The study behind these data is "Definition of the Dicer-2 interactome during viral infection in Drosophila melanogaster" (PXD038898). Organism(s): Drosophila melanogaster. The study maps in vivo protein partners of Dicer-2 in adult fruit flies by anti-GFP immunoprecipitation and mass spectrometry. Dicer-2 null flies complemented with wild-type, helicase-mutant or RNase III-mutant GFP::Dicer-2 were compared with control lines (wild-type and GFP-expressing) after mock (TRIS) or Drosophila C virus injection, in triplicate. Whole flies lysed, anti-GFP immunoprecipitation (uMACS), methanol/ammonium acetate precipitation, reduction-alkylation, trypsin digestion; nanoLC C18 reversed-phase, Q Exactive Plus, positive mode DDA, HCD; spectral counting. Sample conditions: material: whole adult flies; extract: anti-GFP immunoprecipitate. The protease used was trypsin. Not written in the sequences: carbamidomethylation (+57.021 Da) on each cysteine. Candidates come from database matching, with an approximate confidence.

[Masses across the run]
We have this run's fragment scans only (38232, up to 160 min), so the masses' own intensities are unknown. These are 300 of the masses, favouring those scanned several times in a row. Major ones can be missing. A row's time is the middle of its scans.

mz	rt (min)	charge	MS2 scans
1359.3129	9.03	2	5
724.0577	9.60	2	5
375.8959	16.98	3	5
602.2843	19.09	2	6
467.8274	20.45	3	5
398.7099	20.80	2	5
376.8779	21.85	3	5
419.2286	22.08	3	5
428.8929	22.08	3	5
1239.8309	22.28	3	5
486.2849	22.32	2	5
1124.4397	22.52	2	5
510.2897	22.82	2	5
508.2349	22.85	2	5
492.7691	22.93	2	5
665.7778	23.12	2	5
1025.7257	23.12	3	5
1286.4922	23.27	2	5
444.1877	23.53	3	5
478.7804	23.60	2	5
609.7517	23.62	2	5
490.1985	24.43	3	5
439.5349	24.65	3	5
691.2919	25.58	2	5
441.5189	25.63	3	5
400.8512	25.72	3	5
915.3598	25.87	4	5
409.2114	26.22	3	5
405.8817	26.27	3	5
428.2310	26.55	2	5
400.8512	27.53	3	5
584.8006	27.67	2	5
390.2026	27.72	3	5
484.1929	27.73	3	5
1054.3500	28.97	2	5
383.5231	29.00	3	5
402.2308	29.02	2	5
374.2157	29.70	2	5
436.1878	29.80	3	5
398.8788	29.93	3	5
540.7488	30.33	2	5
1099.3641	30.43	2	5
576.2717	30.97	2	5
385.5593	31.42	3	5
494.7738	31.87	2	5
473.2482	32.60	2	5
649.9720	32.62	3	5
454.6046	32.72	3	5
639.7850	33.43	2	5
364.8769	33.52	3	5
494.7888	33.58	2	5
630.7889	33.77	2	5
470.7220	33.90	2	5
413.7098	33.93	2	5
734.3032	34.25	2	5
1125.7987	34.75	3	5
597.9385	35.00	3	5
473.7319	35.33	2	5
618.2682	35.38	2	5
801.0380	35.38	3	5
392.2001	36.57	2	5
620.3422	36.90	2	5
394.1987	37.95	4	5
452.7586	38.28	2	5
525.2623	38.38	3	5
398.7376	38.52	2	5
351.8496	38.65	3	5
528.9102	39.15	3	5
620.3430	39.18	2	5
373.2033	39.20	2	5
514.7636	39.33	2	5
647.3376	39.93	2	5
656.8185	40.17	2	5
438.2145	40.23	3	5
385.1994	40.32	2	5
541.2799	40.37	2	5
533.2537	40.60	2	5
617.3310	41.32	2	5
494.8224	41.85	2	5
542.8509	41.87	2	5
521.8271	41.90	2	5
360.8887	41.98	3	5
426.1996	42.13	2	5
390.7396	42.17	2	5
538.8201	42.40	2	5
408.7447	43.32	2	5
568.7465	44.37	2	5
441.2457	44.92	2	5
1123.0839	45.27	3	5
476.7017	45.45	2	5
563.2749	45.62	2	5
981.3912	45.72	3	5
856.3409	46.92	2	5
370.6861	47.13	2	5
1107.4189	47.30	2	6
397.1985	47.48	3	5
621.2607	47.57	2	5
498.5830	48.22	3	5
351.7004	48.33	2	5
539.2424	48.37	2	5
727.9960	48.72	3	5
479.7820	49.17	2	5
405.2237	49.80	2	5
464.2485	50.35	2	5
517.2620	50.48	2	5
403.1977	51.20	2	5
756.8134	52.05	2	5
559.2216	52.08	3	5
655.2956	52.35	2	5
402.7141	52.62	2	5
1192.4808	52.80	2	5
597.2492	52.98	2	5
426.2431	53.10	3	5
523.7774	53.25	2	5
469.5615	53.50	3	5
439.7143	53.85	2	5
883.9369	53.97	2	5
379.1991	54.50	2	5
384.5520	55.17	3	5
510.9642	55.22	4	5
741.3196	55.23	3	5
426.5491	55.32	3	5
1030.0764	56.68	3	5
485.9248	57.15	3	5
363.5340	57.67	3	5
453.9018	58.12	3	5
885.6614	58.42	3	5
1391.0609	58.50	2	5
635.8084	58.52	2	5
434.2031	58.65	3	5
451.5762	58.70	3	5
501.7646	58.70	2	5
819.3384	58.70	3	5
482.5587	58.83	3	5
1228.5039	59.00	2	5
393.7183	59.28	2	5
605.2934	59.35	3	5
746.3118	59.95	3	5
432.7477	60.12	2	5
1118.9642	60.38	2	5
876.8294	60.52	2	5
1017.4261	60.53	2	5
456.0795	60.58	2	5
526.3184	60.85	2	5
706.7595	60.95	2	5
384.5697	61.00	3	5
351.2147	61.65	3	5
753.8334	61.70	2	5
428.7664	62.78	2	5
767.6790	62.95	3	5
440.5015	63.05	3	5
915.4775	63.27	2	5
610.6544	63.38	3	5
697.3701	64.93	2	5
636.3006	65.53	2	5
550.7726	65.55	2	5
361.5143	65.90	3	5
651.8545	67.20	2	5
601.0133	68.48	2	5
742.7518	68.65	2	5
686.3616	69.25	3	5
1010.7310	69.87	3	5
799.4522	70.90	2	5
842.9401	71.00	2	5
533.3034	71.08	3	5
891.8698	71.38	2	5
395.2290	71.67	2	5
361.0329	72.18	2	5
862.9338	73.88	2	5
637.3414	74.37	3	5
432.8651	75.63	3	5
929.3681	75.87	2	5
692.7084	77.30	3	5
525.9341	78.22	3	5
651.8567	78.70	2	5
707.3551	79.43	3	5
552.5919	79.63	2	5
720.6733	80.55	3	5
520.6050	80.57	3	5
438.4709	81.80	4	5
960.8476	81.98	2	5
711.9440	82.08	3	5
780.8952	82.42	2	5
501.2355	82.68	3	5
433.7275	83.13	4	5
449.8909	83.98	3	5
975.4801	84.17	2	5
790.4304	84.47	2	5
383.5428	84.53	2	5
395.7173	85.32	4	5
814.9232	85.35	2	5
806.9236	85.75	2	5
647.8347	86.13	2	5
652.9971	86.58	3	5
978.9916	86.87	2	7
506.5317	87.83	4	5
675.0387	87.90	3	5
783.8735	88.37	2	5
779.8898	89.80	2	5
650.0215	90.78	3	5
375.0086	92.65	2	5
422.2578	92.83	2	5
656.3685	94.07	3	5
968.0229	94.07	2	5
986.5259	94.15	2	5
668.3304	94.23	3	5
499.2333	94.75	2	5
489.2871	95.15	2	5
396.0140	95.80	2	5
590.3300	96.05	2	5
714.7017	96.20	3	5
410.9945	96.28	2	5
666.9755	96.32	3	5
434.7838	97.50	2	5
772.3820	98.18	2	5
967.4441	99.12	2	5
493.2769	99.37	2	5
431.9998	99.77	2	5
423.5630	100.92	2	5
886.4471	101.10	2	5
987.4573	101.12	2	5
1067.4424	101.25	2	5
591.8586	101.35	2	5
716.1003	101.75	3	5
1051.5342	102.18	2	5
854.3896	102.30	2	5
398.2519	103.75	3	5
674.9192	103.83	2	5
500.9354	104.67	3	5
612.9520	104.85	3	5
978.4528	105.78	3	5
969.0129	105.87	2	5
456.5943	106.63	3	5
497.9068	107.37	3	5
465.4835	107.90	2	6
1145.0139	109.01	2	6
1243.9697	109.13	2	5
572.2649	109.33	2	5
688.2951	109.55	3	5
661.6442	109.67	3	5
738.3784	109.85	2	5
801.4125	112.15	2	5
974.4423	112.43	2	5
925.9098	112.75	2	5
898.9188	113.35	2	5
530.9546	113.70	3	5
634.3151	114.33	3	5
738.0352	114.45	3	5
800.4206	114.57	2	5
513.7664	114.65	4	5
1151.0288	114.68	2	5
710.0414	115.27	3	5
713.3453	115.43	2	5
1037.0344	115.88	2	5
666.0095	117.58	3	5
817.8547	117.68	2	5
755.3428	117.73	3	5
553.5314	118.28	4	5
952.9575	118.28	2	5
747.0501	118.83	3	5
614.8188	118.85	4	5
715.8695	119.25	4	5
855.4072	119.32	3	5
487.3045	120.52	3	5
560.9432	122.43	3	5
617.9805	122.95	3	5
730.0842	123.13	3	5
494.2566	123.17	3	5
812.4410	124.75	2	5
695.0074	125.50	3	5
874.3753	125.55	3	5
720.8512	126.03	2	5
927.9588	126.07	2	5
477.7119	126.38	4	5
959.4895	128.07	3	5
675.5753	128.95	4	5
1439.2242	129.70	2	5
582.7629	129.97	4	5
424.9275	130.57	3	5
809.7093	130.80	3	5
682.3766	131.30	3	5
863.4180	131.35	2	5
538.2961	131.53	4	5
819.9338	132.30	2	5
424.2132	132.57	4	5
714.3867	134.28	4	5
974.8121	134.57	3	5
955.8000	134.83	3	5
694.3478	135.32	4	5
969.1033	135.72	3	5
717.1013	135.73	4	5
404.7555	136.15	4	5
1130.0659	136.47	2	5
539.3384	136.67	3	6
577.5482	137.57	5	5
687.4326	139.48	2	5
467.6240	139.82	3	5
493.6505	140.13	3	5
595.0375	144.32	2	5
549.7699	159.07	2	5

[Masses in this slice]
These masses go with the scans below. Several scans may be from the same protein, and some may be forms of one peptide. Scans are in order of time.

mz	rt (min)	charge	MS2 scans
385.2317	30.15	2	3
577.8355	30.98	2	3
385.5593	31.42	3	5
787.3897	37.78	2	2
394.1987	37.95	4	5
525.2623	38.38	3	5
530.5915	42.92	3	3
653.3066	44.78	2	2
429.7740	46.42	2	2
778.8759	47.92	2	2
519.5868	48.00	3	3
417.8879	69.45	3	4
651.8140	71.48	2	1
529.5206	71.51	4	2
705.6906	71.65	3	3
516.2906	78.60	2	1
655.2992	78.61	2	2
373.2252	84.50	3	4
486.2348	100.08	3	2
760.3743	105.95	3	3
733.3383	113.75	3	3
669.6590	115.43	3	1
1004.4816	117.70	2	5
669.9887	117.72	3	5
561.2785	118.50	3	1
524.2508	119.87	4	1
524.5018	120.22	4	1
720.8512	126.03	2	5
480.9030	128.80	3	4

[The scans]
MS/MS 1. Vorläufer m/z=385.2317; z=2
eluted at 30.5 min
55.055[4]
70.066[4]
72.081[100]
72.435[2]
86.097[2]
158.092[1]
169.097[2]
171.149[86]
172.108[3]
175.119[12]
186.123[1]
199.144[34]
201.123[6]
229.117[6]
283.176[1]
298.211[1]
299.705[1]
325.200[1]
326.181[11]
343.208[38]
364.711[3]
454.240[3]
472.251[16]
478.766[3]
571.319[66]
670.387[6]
Peak labels:
175.119: y1
343.208: y3
472.251: y4
571.319: y5
670.387: y6
199.144: b2
298.211: b3
158.092: y1-17
325.200: y3-18
326.181: y3-17
454.240: y4-18
171.149: a2
169.097: int PA
201.123: int VE-28
229.117: int VE
70.066: P immonium
72.081: V immonium
Shortlist:
* VVVEPAR (0.99)
Protein: Serine-arginine protein 55 (B52, P26686)

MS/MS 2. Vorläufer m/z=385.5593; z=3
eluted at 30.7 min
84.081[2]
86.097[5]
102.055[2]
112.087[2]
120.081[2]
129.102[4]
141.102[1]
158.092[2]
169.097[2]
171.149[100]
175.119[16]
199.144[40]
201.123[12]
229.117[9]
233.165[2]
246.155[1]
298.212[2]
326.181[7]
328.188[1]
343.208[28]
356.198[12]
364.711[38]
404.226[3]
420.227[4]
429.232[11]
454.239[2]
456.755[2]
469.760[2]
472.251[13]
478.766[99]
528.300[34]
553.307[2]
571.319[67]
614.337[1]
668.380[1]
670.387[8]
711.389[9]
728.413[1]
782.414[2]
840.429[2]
Compared with scan 1, the neutral mass is about 385.21 Da heavier. The peaks in common include that scan's b2, b3 and y1. Moved by the same mass: that scan's y3 to 728.413 (y7 here).
Peak labels:
175.119: y1
246.155: y2
404.226: y4
728.413: y7
364.711: y7^2
429.232: y8^2
478.766: y9^2
528.300: y10^2
199.144: b2
298.212: b3
158.092: y1-17
614.337: y6-17
711.389: y7-17
356.198: y7-17^2
840.429: y8-17
420.227: y8-18^2
469.760: y9-18^2
171.149: a2
141.102: int PA-28
169.097: int PA
201.123: int VE-28
229.117: int VE
328.188: int VVE
454.239: int EPAR
102.055: E immonium
112.087: R-17 immonium
Shortlist:
* VVVEPARGTAR (0.99)
Protein: Serine-arginine protein 55 (B52, P26686)

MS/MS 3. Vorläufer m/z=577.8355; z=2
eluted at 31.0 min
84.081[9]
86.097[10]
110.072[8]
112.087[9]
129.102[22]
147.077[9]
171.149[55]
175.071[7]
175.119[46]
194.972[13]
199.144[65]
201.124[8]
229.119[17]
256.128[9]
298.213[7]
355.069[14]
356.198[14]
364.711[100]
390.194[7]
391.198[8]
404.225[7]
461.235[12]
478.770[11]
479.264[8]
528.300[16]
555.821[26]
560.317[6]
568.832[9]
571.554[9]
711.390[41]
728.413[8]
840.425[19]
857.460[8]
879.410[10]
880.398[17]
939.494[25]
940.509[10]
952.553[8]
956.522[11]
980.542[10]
The same neutral mass as scan 2, at another charge and at about the same time. The peaks in common include that scan's b2, b3, y1, y4, y7, y7^2, y9^2 and y10^2.
Peak labels:
175.119: y1
404.225: y4
560.317: y5
728.413: y7
364.711: y7^2
857.460: y8
956.522: y9
478.770: y9^2
528.300: y10^2
199.144: b2
298.213: b3
980.542: b10
711.390: y7-17
356.198: y7-17^2
840.425: y8-17
939.494: y9-17
171.149: a2
952.553: a10
568.832: precursor-18^2
201.124: int VE-28
229.119: int VE
112.087: R-17 immonium
Shortlist:
* VVVEPARGTAR (0.99)
Protein: Serine-arginine protein 55 (B52, P26686)

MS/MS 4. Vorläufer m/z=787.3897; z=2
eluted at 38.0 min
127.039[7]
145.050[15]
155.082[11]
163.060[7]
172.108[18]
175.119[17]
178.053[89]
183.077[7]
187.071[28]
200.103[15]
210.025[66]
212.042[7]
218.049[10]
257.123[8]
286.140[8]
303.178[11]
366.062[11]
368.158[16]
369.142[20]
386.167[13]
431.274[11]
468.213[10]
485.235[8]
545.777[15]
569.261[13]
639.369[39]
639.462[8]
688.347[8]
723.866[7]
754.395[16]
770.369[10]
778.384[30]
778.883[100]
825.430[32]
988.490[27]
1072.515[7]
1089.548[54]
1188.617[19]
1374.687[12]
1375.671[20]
Peak labels:
175.119: y1
303.178: y2
431.274: y3
639.369: y5
754.395: y6
825.430: y7
988.490: y8
1089.548: y9
1188.617: y10
1374.687: y12
200.103: b2
257.123: b3
386.167: b4
485.235: b5
1072.515: y9-17
183.077: b2-17
368.158: b4-18
369.142: b4-17
468.213: b5-17
569.261: b6-17
172.108: a2
778.384: precursor-18^2
778.883: precursor-17^2
187.071: int GE
286.140: int GEV
Shortlist:
* QAGEVTYADAHKQR (0.99)
Protein: Serine-arginine protein 55 (B52, P26686)

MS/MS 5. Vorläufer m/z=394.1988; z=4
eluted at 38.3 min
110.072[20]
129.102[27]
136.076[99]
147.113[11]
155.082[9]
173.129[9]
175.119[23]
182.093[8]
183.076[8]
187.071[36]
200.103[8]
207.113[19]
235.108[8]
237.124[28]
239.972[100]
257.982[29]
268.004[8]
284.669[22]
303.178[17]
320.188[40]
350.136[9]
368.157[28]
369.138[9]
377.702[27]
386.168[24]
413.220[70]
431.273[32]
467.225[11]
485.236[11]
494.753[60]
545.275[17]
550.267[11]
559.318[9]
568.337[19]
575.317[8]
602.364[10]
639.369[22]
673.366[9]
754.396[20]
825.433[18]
Same neutral mass as scan 4, at another charge and at about the same time. Shared peaks include scan 4's b4, b5, y1, y2, y3, y5, y6 and y7.
Peak labels:
175.119: y1
303.178: y2
431.273: y3
568.337: y4
284.669: y4^2
639.369: y5
320.188: y5^2
754.396: y6
377.702: y6^2
825.433: y7
413.220: y7^2
494.753: y8^2
545.275: y9^2
200.103: b2
386.168: b4
485.236: b5
467.225: b13^3
182.093: b2-18
183.076: b2-17
368.157: b4-18
369.138: b4-17
187.071: int GE
207.113: int YA-28
235.108: int YA
350.136: int YAD
110.072: H immonium
136.076: Y immonium
Shortlist:
* QAGEVTYADAHKQR (0.99)
Protein: Serine-arginine protein 55 (B52, P26686)

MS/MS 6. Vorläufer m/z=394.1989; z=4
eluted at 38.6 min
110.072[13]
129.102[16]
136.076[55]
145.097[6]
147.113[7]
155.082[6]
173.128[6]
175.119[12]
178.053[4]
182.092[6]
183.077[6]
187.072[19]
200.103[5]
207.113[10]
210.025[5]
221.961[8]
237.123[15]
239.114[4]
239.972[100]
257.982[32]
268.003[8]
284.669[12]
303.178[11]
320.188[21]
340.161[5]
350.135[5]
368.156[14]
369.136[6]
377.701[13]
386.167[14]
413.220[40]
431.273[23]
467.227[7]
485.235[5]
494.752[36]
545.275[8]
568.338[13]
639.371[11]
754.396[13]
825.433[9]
The same precursor as scan 5 and at about the same time. Shared peaks include that scan's y5, y5^2, y6, y6^2, y7, y7^2, y8^2 and y9^2.
Peak labels:
175.119: y1
303.178: y2
431.273: y3
284.669: y4^2
639.371: y5
320.188: y5^2
754.396: y6
377.701: y6^2
825.433: y7
413.220: y7^2
494.752: y8^2
545.275: y9^2
200.103: b2
386.167: b4
485.235: b5
467.227: b13^3
182.092: b2-18
183.077: b2-17
239.114: b3-18
368.156: b4-18
187.072: int GE
350.135: int YAD
110.072: H immonium
136.076: Y immonium
Shortlist:
* QAGEVTYADAHKQR (0.99)
Protein: Serine-arginine protein 55 (B52, P26686)

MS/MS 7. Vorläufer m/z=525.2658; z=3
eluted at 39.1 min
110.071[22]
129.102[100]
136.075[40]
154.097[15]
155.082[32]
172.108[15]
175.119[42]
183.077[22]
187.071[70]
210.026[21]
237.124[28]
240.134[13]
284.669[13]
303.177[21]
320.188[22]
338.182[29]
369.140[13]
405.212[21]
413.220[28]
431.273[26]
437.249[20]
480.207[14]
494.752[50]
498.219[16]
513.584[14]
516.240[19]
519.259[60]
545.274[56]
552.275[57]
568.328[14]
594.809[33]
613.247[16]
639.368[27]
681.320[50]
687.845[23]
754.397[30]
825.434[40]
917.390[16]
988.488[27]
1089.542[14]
Same neutral mass as scan 6, in a different charge state and at about the same time. Recurring here: that scan's y4^2, y5, y5^2, y6, y7, y7^2, y8^2 and y9^2.
Peak labels:
175.119: y1
303.177: y2
431.273: y3
568.328: y4
284.669: y4^2
639.368: y5
320.188: y5^2
754.397: y6
825.434: y7
413.220: y7^2
988.488: y8
494.752: y8^2
1089.542: y9
545.274: y9^2
594.809: y10^2
687.845: y12^2
183.077: b2-17
369.140: b4-17
917.390: b9-18
172.108: a2
519.259: precursor-18^3
187.071: int GE
110.071: H immonium
136.075: Y immonium
Shortlist:
* QAGEVTYADAHKQR (0.90)
Protein: Serine-arginine protein 55 (B52, P26686)

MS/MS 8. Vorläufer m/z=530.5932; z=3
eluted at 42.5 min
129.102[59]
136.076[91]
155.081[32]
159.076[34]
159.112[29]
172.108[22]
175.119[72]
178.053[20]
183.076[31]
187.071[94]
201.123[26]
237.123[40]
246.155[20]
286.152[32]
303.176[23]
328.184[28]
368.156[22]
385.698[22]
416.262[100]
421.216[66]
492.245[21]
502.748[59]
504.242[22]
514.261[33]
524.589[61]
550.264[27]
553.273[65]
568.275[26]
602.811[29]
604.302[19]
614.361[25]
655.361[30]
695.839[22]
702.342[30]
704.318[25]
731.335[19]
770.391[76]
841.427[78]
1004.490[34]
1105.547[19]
Compared with scan 7, the neutral mass is about 15.98 Da heavier. The peaks in common include scan 7's y1 and y2. Shifted by that mass, divided by the ion's charge: scan 7's y5 to 655.361, y5^2 to 328.184, y6 to 770.391, y7 to 841.427, y7^2 to 421.216.
Peak labels:
175.119: y1
303.176: y2
655.361: y5
328.184: y5^2
770.391: y6
385.698: y6^2
841.427: y7
421.216: y7^2
1004.490: y8
502.748: y8^2
1105.547: y9
553.273: y9^2
602.811: y10^2
695.839: y12^2
286.152: y2-17
183.076: b2-17
368.156: b4-18
568.275: b6-18
731.335: b7-18
172.108: a2
524.589: precursor-18^3
159.076: int GE-28
187.071: int GE
201.123: int VT
136.076: Y immonium
Shortlist:
* QAGEVTYADAH(ox)KQR (0.70)
Protein: Serine-arginine protein 55 (B52, P26686), if the peptide is right

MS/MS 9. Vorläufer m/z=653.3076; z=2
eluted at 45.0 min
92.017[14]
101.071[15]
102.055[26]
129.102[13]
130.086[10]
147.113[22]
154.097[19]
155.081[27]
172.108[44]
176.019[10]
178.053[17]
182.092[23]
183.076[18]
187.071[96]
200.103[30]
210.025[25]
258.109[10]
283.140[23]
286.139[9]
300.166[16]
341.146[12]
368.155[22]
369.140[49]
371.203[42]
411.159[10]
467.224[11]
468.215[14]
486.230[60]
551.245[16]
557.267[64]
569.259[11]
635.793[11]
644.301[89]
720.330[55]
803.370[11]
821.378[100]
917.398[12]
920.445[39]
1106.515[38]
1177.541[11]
Relative to scan 4, the neutral mass is about 268.16 Da lighter. The peaks in common include scan 4's b2. Moved by the same mass: that scan's y5 to 371.203 (y3 here), y6 to 486.230 (y4 here), y7 to 557.267 (y5 here), y8 to 720.330 (y6 here), y9 to 821.378 (y7 here).
Peak labels:
147.113: y1
300.166: y2
371.203: y3
486.230: y4
557.267: y5
720.330: y6
821.378: y7
920.445: y8
1106.515: y10
1177.541: y11
200.103: b2
129.102: y1-18
130.086: y1-17
283.140: y2-17
182.092: b2-18
183.076: b2-17
368.155: b4-18
369.140: b4-17
467.224: b5-18
569.259: b6-17
917.398: b9-18
101.071: a1
172.108: a2
644.301: precursor-18^2
187.071: int GE
258.109: int AGE
286.139: int GEV
411.159: int ADAH(ox)
102.055: E immonium
Shortlist:
* QAGEVTYADAH(ox)K (0.90)
Protein: Serine-arginine protein 55 (B52, P26686)

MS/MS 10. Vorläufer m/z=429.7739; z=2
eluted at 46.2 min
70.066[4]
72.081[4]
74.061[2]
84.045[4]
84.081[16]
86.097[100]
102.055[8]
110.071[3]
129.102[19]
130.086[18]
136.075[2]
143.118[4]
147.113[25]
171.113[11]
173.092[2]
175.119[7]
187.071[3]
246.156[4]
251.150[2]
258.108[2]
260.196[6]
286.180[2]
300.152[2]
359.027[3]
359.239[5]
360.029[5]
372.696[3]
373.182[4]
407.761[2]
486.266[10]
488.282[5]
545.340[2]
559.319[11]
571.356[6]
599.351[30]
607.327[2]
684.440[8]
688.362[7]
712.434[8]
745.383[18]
Peak labels:
147.113: y1
260.196: y2
373.182: b3
486.266: b4
599.351: b5
712.434: b6
129.102: y1-18
130.086: y1-17
74.061: a1
571.356: a5
684.440: a6
84.081: K-17 immonium
86.097: L/I immonium
Shortlist:
* TRDILIK (0.90)
Protein: Serine-arginine protein 55 (B52, P26686)
Likely also present: LGEAEIAR, charge 2, m/z 429.74; its peaks: b2 171.113, y1 175.119, y2 246.156, b3 300.152, y3 359.239, y4 488.282, y5 559.319, y6 688.362, y7 745.383

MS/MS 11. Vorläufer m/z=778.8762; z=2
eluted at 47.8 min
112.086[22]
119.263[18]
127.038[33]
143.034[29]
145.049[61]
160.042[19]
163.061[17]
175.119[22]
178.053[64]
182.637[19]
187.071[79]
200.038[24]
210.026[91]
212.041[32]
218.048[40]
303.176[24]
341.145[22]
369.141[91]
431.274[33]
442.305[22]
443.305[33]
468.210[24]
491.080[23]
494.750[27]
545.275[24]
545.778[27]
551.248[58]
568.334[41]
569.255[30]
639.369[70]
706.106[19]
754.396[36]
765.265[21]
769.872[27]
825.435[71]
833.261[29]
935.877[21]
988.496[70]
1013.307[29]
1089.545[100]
Against scan 4, this peptide measures about 17.03 Da lighter. The peaks in common include scan 4's y1, y2, y3, y5, y6, y7, y8 and y9. Moved by the same mass: that scan's b4 to 369.141, b5 to 468.210.
Peak labels:
175.119: y1
303.176: y2
431.274: y3
568.334: y4
639.369: y5
754.396: y6
825.435: y7
988.496: y8
494.750: y8^2
1089.545: y9
545.275: y9^2
369.141: b4
468.210: b5
569.255: b6
551.248: b6-18
341.145: a4
769.872: precursor-18^2
187.071: int GE
112.086: R-17 immonium
545.778: y9^2+i
Shortlist:
* (pyro)-QAGEVTYADAHKQR (0.99)
Protein: Serine-arginine protein 55 (B52, P26686)

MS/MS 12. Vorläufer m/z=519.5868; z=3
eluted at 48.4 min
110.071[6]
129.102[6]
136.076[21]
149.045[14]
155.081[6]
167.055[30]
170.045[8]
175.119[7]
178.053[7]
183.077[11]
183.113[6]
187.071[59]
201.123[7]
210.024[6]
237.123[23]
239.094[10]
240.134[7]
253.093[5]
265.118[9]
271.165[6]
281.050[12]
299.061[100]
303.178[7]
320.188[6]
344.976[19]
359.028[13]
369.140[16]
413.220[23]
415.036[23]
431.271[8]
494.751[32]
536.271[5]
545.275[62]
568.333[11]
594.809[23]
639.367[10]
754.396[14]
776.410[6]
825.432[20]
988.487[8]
Same neutral mass as scan 11, at another charge. Recurring here: that scan's y3, y4, y5, y6, y7, y8, y8^2 and y9^2.
Peak labels:
175.119: y1
303.178: y2
431.271: y3
568.333: y4
639.367: y5
320.188: y5^2
754.396: y6
825.432: y7
413.220: y7^2
988.487: y8
494.751: y8^2
545.275: y9^2
594.809: y10^2
183.077: b2
369.140: b4
536.271: y9-18^2
155.081: a2
183.113: int VT-18
187.071: int GE
201.123: int VT
237.123: int TY-28
265.118: int TY
110.071: H immonium
136.076: Y immonium
Shortlist:
* (pyro)-QAGEVTYADAHKQR (0.99)
Protein: Serine-arginine protein 55 (B52, P26686)

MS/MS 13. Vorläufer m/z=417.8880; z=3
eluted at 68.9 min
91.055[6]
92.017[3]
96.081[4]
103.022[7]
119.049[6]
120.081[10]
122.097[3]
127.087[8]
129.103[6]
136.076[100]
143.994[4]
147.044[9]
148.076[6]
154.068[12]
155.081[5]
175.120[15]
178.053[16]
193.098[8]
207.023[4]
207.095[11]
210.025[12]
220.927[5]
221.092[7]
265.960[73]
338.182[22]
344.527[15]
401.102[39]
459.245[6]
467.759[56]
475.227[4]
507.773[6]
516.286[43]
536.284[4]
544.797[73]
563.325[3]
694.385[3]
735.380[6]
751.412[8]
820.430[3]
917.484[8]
Peak labels:
175.120: y1
338.182: y2
467.759: y7^2
516.286: y8^2
344.527: y8^3
544.797: y9^2
221.092: b2
820.430: y6-17
917.484: y7-17
459.245: y7-17^2
507.773: y8-17^2
536.284: y9-17^2
193.098: a2
127.087: int GP-28
155.081: int GP
694.385: int PPLRTE
136.076: Y immonium
Shortlist:
* YGPPLRTEYR (0.99)
Protein: Serine-arginine protein 55 (B52, P26686)

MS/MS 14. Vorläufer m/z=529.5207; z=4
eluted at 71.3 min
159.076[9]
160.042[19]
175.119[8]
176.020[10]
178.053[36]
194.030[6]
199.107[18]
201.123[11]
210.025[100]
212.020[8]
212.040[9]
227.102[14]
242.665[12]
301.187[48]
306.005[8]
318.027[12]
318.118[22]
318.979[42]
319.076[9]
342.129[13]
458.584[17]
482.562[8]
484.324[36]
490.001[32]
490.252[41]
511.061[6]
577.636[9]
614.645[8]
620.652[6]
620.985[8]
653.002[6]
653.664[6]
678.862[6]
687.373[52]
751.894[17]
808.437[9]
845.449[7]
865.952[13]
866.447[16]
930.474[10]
Peak labels:
175.119: y1
484.324: y4
242.665: y4^2
687.373: y12^2
458.584: y12^3
751.894: y13^2
808.437: y14^2
865.952: y15^2
577.636: y15^3
930.474: y16^2
620.652: y16^3
653.002: y17^3
490.001: y17^4
159.076: b2
678.862: y12-17^2
342.129: int PED
490.252: y17^4+i
620.985: y16^3+i
866.447: y15^2+i
Shortlist:
* SAPEDIEPGREQQGHPVIR (0.90)
Protein: Cleavage stimulation factor subunit 1 (CstF50, Q9V9V0)

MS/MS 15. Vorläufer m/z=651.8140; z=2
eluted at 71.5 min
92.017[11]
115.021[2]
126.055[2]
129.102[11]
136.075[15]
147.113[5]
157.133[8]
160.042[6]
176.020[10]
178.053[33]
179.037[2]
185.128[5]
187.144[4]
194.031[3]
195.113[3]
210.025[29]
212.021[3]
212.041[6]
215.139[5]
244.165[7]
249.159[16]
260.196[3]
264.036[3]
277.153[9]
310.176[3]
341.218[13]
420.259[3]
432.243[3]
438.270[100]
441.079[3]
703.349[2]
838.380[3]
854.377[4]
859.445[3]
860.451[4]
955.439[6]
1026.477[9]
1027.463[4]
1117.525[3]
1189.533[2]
Peak labels:
147.113: y1
260.196: y2
432.243: y4
854.377: y8
955.439: y9
1026.477: y10
1189.533: y11
277.153: b2
129.102: y1-18
249.159: a2
136.075: Y immonium
Shortlist:
* LYATGSYDGDIK (0.99)
Protein: Cleavage stimulation factor subunit 1 (CstF50, Q9V9V0)

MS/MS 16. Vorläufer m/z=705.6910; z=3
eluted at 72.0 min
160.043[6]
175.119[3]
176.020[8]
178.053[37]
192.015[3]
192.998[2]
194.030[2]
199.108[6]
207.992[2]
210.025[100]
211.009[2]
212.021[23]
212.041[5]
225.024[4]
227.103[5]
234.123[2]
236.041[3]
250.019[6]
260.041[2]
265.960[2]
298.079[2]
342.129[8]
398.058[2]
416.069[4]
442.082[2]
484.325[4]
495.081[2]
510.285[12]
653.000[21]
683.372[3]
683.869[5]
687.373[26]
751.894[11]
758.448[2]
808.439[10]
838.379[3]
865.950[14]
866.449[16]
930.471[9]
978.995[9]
Same neutral mass as scan 14, in a different charge state. The peaks in common include that scan's y1, y4, y12^2, y13^2, y14^2, y15^2, y16^2 and y17^3.
Peak labels:
175.119: y1
484.325: y4
687.373: y12^2
751.894: y13^2
808.439: y14^2
865.950: y15^2
930.471: y16^2
978.995: y17^2
653.000: y17^3
342.129: int PED
866.449: y15^2+i
Shortlist:
* SAPEDIEPGREQQGHPVIR (0.90)
Protein: Cleavage stimulation factor subunit 1 (CstF50, Q9V9V0)

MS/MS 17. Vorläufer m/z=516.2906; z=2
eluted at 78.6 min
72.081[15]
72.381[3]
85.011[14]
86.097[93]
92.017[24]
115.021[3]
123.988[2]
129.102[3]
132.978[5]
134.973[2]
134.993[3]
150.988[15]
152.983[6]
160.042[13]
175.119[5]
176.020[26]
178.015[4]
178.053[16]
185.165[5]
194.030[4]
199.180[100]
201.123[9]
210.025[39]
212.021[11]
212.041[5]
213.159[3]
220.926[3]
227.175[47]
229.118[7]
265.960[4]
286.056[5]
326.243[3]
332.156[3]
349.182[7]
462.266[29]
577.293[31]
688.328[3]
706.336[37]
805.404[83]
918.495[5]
Peak labels:
175.119: y1
349.182: y3
462.266: y4
577.293: y5
706.336: y6
805.404: y7
918.495: y8
227.175: b2
326.243: b3
332.156: y3-17
688.328: y6-18
199.180: a2
185.165: int IV-28
201.123: int LS
213.159: int IV
229.118: int VE
72.081: V immonium
86.097: L/I immonium
Shortlist:
* LIVEN(deam)LSSR (0.99)
Protein: Serine-arginine protein 55 (B52, P26686)

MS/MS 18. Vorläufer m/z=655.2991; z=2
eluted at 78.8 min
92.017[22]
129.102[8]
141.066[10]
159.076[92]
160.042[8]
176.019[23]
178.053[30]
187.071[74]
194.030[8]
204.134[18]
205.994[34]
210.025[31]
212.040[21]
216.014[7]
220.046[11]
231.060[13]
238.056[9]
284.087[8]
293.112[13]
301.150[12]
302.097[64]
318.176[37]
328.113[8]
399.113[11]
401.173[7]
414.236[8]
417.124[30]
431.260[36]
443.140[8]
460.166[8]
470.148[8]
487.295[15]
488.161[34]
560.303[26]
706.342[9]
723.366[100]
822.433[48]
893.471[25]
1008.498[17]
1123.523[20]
Peak labels:
204.134: y2
318.176: y3
431.260: y4
560.303: y5
723.366: y6
822.433: y7
893.471: y8
1008.498: y9
1123.523: y10
187.071: b2
302.097: b3
417.124: b4
488.161: b5
129.102: y1-18
301.150: y3-17
414.236: y4-17
706.342: y6-17
284.087: b3-18
399.113: b4-18
470.148: b5-18
159.076: a2
460.166: a5
231.060: int DD
293.112: int YE
Shortlist:
* DADDAVYELNGK (0.99)
Protein: Serine-arginine protein 55 (B52, P26686)

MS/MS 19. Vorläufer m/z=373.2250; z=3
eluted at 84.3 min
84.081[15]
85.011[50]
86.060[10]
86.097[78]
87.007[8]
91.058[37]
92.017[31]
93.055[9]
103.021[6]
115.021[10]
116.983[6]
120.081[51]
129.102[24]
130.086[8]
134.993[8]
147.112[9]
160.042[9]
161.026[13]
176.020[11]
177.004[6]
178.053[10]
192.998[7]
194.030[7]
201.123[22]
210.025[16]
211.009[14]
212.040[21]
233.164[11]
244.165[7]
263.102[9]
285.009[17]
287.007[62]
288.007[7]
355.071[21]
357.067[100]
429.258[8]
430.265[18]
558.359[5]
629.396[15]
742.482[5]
Peak labels:
147.112: y1
430.265: y4
558.359: y5
629.396: y6
742.482: y7
429.258: y8^2
129.102: y1-18
130.086: y1-17
233.164: a2
84.081: K-17 immonium
86.097: L/I immonium
120.081: F immonium
Shortlist:
* LFDIAKPSVK (0.99)
Protein: Cleavage stimulation factor subunit 1 (CstF50, Q9V9V0)

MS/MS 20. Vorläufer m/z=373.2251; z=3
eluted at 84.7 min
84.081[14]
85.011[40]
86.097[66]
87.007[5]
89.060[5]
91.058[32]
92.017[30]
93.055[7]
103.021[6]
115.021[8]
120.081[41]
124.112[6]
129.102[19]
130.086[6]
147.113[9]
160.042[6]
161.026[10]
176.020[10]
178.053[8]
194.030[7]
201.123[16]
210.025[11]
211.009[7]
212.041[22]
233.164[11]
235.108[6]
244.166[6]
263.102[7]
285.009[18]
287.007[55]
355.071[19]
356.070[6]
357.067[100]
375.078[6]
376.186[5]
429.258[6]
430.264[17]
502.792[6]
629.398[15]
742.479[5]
The same precursor as scan 19 and at about the same time. Shared peaks include scan 19's y1, y4, y6, y7 and y8^2.
Peak labels:
147.113: y1
430.264: y4
629.398: y6
742.479: y7
429.258: y8^2
502.792: y9^2
376.186: b3
129.102: y1-18
130.086: y1-17
233.164: a2
84.081: K-17 immonium
86.097: L/I immonium
120.081: F immonium
Shortlist:
* LFDIAKPSVK (0.99)
Protein: Cleavage stimulation factor subunit 1 (CstF50, Q9V9V0)

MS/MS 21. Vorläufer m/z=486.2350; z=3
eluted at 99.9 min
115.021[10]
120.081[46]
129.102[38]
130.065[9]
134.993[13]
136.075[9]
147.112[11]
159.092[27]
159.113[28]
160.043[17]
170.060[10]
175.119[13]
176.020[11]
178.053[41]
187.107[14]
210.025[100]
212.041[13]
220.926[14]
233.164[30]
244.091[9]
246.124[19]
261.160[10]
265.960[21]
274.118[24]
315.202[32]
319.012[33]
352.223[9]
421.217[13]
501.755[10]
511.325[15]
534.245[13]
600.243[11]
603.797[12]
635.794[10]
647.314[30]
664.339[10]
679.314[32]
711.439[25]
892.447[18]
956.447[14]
Peak labels:
175.119: y1
600.243: y4
421.217: y6^2
956.447: y7
635.794: y9^2
679.314: y10^2
187.107: b2
664.339: y5-64
892.447: y7-64
534.245: y8-17^2
603.797: y9-64^2
647.314: y10-64^2
159.113: a2
136.075: Y immonium
159.092: W immonium
Shortlist:
* VSWQDLKDYM(ox)R (0.99)
Protein: Serine-arginine protein 55 (B52, P26686)

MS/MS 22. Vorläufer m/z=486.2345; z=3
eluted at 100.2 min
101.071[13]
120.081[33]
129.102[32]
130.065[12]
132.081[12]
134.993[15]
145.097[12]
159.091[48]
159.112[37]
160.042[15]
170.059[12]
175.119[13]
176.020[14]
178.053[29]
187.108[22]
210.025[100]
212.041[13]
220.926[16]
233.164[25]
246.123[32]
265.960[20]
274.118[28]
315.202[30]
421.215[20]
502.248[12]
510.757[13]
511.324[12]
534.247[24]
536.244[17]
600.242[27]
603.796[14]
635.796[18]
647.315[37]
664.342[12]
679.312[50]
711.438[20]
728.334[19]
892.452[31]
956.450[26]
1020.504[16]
The same precursor as scan 21 and at about the same time. Recurring here: scan 21's b2, y1, y4, y6^2, y7, y9^2 and y10^2.
Peak labels:
175.119: y1
600.242: y4
728.334: y5
421.215: y6^2
956.450: y7
635.796: y9^2
679.312: y10^2
187.108: b2
536.244: y4-64
664.342: y5-64
892.452: y7-64
1020.504: y8-64
534.247: y8-17^2
603.796: y9-64^2
647.315: y10-64^2
159.112: a2
101.071: Q immonium
159.091: W immonium
Shortlist:
* VSWQDLKDYM(ox)R (0.99)
Protein: Serine-arginine protein 55 (B52, P26686)

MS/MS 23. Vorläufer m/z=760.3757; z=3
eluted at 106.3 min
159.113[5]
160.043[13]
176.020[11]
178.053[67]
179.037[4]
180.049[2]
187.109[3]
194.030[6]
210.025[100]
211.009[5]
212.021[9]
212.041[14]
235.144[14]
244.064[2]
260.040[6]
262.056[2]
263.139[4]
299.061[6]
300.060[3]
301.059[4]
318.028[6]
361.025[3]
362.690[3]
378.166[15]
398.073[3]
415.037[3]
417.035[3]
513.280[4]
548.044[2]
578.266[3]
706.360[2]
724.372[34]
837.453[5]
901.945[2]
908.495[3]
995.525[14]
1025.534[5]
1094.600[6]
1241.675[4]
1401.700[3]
Peak labels:
724.372: y6
362.690: y6^2
837.453: y7
908.495: y8
995.525: y9
1094.600: y10
1401.700: y12
901.945: y16^2
263.139: b2
378.166: b3
706.360: y6-18
235.144: a2
578.266: int PSQQH
Shortlist:
* VYDVATTQCFVSAIPSQQHK (0.99)
Protein: Cleavage stimulation factor subunit 1 (CstF50, Q9V9V0)

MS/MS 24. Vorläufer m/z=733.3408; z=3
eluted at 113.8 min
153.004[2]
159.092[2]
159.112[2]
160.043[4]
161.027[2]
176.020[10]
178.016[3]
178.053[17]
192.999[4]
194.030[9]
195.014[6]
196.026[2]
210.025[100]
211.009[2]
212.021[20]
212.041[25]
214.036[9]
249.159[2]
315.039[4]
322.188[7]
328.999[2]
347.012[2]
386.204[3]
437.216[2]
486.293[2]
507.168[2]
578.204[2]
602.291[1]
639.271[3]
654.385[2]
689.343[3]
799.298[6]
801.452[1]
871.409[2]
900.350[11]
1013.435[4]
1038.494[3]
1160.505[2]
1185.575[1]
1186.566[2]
Peak labels:
322.188: y2
437.216: y3
639.271: y5
799.298: y6
900.350: y7
1013.435: y8
1160.505: y9
602.291: b5
1038.494: b10
1185.575: b11
249.159: a2
Shortlist:
* YITHSPNGPAFLTCSDDFR (0.90)
Protein: Cleavage stimulation factor subunit 1 (CstF50, Q9V9V0)

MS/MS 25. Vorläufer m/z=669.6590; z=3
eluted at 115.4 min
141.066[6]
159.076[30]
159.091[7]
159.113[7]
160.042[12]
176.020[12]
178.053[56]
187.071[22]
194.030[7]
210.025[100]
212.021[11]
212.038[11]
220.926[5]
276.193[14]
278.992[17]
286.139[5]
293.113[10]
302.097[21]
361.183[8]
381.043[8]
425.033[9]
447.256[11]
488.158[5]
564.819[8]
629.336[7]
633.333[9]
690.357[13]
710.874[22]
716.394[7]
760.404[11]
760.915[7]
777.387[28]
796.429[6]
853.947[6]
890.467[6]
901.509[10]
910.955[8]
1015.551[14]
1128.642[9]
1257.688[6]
Relative to scan 18, the neutral mass is about 697.37 Da heavier. The peaks in common include scan 18's b2, b3 and b5. Shifted by that mass: scan 18's y2 to 901.509 (y8 here), y3 to 1015.551 (y9 here), y4 to 1128.642 (y10 here), y5 to 1257.688 (y11 here).
Peak labels:
361.183: y3
716.394: y6
901.509: y8
1015.551: y9
1128.642: y10
564.819: y10^2
1257.688: y11
629.336: y11^2
710.874: y12^2
760.404: y13^2
910.955: y16^2
187.071: b2
302.097: b3
488.158: b5
159.076: a2
286.139: int DAV
Shortlist:
* DADDAVYELNGKELLGER (0.99)
Protein: Serine-arginine protein 55 (B52, P26686)

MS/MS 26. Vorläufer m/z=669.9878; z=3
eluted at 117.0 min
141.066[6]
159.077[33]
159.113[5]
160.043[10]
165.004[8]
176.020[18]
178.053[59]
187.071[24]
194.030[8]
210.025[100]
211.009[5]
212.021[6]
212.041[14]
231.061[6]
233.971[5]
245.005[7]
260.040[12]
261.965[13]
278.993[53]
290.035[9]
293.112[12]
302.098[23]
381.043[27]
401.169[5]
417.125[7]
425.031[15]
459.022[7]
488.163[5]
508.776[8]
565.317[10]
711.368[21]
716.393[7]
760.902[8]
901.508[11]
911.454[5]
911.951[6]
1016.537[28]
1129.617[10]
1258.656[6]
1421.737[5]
Against scan 25, this peptide measures about 0.99 Da heavier. The peaks in common include that scan's b2, b3, b5, y6 and y8. Shifted by that mass, divided by the ion's charge: that scan's y9 to 1016.537, y10 to 1129.617, y10^2 to 565.317, y11 to 1258.656, y12^2 to 711.368.
Peak labels:
716.393: y6
901.508: y8
1016.537: y9
508.776: y9^2
1129.617: y10
565.317: y10^2
1258.656: y11
1421.737: y12
711.368: y12^2
760.902: y13^2
911.454: y16^2
187.071: b2
302.098: b3
417.125: b4
488.163: b5
159.077: a2
401.169: int DDAV
911.951: y16^2+i
Shortlist:
* DADDAVYELN(deam)GKELLGER (0.99)
Protein: Serine-arginine protein 55 (B52, P26686)

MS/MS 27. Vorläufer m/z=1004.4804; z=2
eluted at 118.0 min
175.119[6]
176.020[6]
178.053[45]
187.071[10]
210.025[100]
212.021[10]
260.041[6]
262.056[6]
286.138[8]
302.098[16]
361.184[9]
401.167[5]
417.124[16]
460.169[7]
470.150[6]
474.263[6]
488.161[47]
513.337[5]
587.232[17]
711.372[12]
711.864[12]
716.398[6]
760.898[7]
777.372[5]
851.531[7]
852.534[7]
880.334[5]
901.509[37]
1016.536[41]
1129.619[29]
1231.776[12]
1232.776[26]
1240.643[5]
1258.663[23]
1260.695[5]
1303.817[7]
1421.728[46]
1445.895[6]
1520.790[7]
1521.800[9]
Same neutral mass as scan 26, at another charge. The peaks in common include that scan's y6, y8, y9, y10, y11, y12, y12^2 and y13^2.
Peak labels:
175.119: y1
361.184: y3
474.263: y4
716.398: y6
901.509: y8
1016.536: y9
1129.619: y10
1258.663: y11
1421.728: y12
711.372: y12^2
1520.790: y13
760.898: y13^2
187.071: b2
302.098: b3
417.124: b4
488.161: b5
587.232: b6
1240.643: y11-18
470.150: b5-18
460.169: a5
286.138: int DAV
401.167: int DDAV
1521.800: y13+i
Shortlist:
* DADDAVYELN(deam)GKELLGER (0.99)
Protein: Serine-arginine protein 55 (B52, P26686)

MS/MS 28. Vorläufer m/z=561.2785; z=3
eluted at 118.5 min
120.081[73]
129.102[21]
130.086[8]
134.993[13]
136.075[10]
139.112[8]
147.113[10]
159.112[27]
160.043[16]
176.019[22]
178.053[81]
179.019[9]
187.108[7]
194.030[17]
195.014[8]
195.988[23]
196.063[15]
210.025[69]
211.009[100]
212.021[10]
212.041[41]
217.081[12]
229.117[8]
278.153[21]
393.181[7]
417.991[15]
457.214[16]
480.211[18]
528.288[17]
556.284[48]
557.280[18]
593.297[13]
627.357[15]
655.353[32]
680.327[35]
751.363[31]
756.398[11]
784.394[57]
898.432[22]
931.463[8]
Peak labels:
147.113: y1
278.153: y2
393.181: y3
480.211: y4
593.297: y5
680.327: y6
751.363: y7
898.432: y8
457.214: b4
556.284: b5
655.353: b6
784.394: b7
931.463: b8
129.102: y1-18
130.086: y1-17
528.288: a5
627.357: a6
756.398: a7
229.117: int VE
120.081: F immonium
Shortlist:
* RNEGVVEFASLSDMK (0.99)
Protein: Serine-arginine protein 55 (B52, P26686)

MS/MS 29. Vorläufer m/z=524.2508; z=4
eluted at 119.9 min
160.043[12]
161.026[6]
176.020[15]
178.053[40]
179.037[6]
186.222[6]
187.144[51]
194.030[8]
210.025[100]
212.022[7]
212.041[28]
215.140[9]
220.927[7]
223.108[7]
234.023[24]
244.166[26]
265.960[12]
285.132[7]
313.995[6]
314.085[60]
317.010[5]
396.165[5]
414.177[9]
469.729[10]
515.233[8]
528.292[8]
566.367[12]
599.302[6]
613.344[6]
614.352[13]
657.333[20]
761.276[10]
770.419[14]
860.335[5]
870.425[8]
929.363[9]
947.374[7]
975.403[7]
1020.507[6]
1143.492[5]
Peak labels:
244.166: y2
528.292: y4
657.333: y5
770.419: y6
1020.507: y8
215.140: b2
975.403: b8
1143.492: b10-18
187.144: a2
396.165: int EFH-18
414.177: int EFH
Shortlist:
* TLYDHTDEVSYLEFHPK (0.90)
Protein: Cleavage stimulation factor subunit 1 (CstF50, Q9V9V0)

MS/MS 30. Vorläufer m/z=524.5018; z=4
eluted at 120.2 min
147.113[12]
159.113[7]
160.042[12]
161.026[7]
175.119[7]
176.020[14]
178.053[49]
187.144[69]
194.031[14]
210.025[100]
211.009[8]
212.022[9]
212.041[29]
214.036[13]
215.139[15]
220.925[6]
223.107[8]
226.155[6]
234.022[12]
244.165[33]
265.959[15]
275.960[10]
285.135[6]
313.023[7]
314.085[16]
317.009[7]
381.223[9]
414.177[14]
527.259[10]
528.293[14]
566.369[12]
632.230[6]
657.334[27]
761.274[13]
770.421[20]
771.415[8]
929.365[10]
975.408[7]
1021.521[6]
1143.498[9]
Peak labels:
147.113: y1
244.165: y2
381.223: y3
528.293: y4
657.334: y5
770.421: y6
215.139: b2
975.408: b8
226.155: y2-18
1143.498: b10-18
187.144: a2
414.177: int EFH
527.259: int LEFH
Shortlist:
* TLYDHTDEVSYLEFHPK selected as M+1 (0.99)
Protein: Cleavage stimulation factor subunit 1 (CstF50, Q9V9V0)

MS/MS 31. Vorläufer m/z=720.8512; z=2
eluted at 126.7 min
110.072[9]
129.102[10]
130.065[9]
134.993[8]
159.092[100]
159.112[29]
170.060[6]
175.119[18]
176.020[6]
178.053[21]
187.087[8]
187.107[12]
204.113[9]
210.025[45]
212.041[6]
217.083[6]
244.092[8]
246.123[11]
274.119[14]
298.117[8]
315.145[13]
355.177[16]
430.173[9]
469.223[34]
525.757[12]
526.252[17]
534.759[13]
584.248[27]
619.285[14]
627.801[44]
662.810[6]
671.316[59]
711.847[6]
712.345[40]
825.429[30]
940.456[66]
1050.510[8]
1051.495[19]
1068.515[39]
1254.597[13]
Compared with scan 22, this peptide measures about 15.99 Da lighter. Shared peaks include that scan's b2 and y1. Moved by the same mass, divided by the ion's charge: that scan's y4 to 584.248, y5 to 712.345, y7 to 940.456, y9^2 to 627.801, y10^2 to 671.316.
Peak labels:
175.119: y1
469.223: y3
584.248: y4
712.345: y5
825.429: y6
940.456: y7
1068.515: y8
534.759: y8^2
1254.597: y9
627.801: y9^2
671.316: y10^2
187.107: b2
1050.510: y8-18
1051.495: y8-17
525.757: y8-18^2
526.252: y8-17^2
619.285: y9-17^2
355.177: b3-18
159.112: a2
711.847: precursor-18^2
244.092: int QD
246.123: int SW-28
274.119: int SW
315.145: int WQ
430.173: int WQD
159.092: W immonium
Shortlist:
* VSWQDLKDYMR (0.99)
Protein: Serine-arginine protein 55 (B52, P26686)

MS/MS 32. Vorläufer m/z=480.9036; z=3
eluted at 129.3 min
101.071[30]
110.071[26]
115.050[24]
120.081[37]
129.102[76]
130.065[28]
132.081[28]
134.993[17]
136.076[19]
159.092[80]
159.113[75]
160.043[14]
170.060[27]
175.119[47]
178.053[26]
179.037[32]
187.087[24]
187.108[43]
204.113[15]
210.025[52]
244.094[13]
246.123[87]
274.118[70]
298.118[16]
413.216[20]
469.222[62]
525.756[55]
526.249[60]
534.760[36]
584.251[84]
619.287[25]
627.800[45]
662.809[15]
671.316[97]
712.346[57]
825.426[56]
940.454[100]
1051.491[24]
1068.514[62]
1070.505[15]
The same neutral mass as scan 31, at another charge, but 3 min later. Recurring here: that scan's y4, y5, y6, y7, y8, y8^2, y9^2 and y10^2.
Peak labels:
175.119: y1
469.222: y3
584.251: y4
712.346: y5
825.426: y6
413.216: y6^2
940.454: y7
1068.514: y8
534.760: y8^2
627.800: y9^2
671.316: y10^2
187.108: b2
1051.491: y8-17
525.756: y8-18^2
526.249: y8-17^2
619.287: y9-17^2
662.809: y10-17^2
159.113: a2
244.094: int QD
246.123: int SW-28
274.118: int SW
101.071: Q immonium
136.076: Y immonium
159.092: W immonium
Shortlist:
* VSWQDLKDYMR (0.99)
Protein: Serine-arginine protein 55 (B52, P26686)

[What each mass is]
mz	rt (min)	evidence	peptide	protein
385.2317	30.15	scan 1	VVVEPAR	B52
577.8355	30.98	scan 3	VVVEPARGTAR	B52
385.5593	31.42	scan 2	VVVEPARGTAR	B52
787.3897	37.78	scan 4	QAGEVTYADAHKQR	B52
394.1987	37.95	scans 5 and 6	QAGEVTYADAHKQR	B52
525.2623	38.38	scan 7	QAGEVTYADAHKQR	B52
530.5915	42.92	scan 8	QAGEVTYADAH(ox)KQR (uncertain)	B52, if the peptide is right
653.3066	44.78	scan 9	QAGEVTYADAH(ox)K	B52
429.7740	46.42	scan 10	TRDILIK	B52
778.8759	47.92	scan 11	(pyro)-QAGEVTYADAHKQR	B52
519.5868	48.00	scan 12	(pyro)-QAGEVTYADAHKQR	B52
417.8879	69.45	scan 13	YGPPLRTEYR	B52
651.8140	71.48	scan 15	LYATGSYDGDIK	CstF50
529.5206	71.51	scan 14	SAPEDIEPGREQQGHPVIR	CstF50
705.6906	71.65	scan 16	SAPEDIEPGREQQGHPVIR	CstF50
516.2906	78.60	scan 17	LIVEN(deam)LSSR	B52
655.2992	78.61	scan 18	DADDAVYELNGK	B52
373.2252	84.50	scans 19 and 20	LFDIAKPSVK	CstF50
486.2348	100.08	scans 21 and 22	VSWQDLKDYM(ox)R	B52
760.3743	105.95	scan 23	VYDVATTQCFVSAIPSQQHK	CstF50
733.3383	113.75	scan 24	YITHSPNGPAFLTCSDDFR	CstF50
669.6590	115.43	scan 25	DADDAVYELNGKELLGER	B52
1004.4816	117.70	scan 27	DADDAVYELN(deam)GKELLGER	B52
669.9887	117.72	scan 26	DADDAVYELN(deam)GKELLGER	B52
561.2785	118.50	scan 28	RNEGVVEFASLSDMK	B52
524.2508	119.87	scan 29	TLYDHTDEVSYLEFHPK	CstF50
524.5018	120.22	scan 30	TLYDHTDEVSYLEFHPK selected as M+1	CstF50
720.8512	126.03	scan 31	VSWQDLKDYMR	B52
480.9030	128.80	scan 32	VSWQDLKDYMR	B52

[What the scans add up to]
- Scans 1, 2, 3, 4, 5, 6, 7, 9, 10, 11, 12, 13, 17, 18, 21, 22, 25, 26, 27, 28, 31 and 32: 11 peptides of Serine-arginine protein 55 (B52, P26686). These scans cover residues 30-36, 49-77 and 112-170 of its 376 residues. Scan 8 may belong here too.
- Scans 14, 15, 16, 19, 20, 23, 24, 29 and 30: 6 peptides of Cleavage stimulation factor subunit 1 (CstF50, Q9V9V0). These scans cover residues 142-177, 192-201, 236-255, 269-280 and 395-413 of its 424 residues.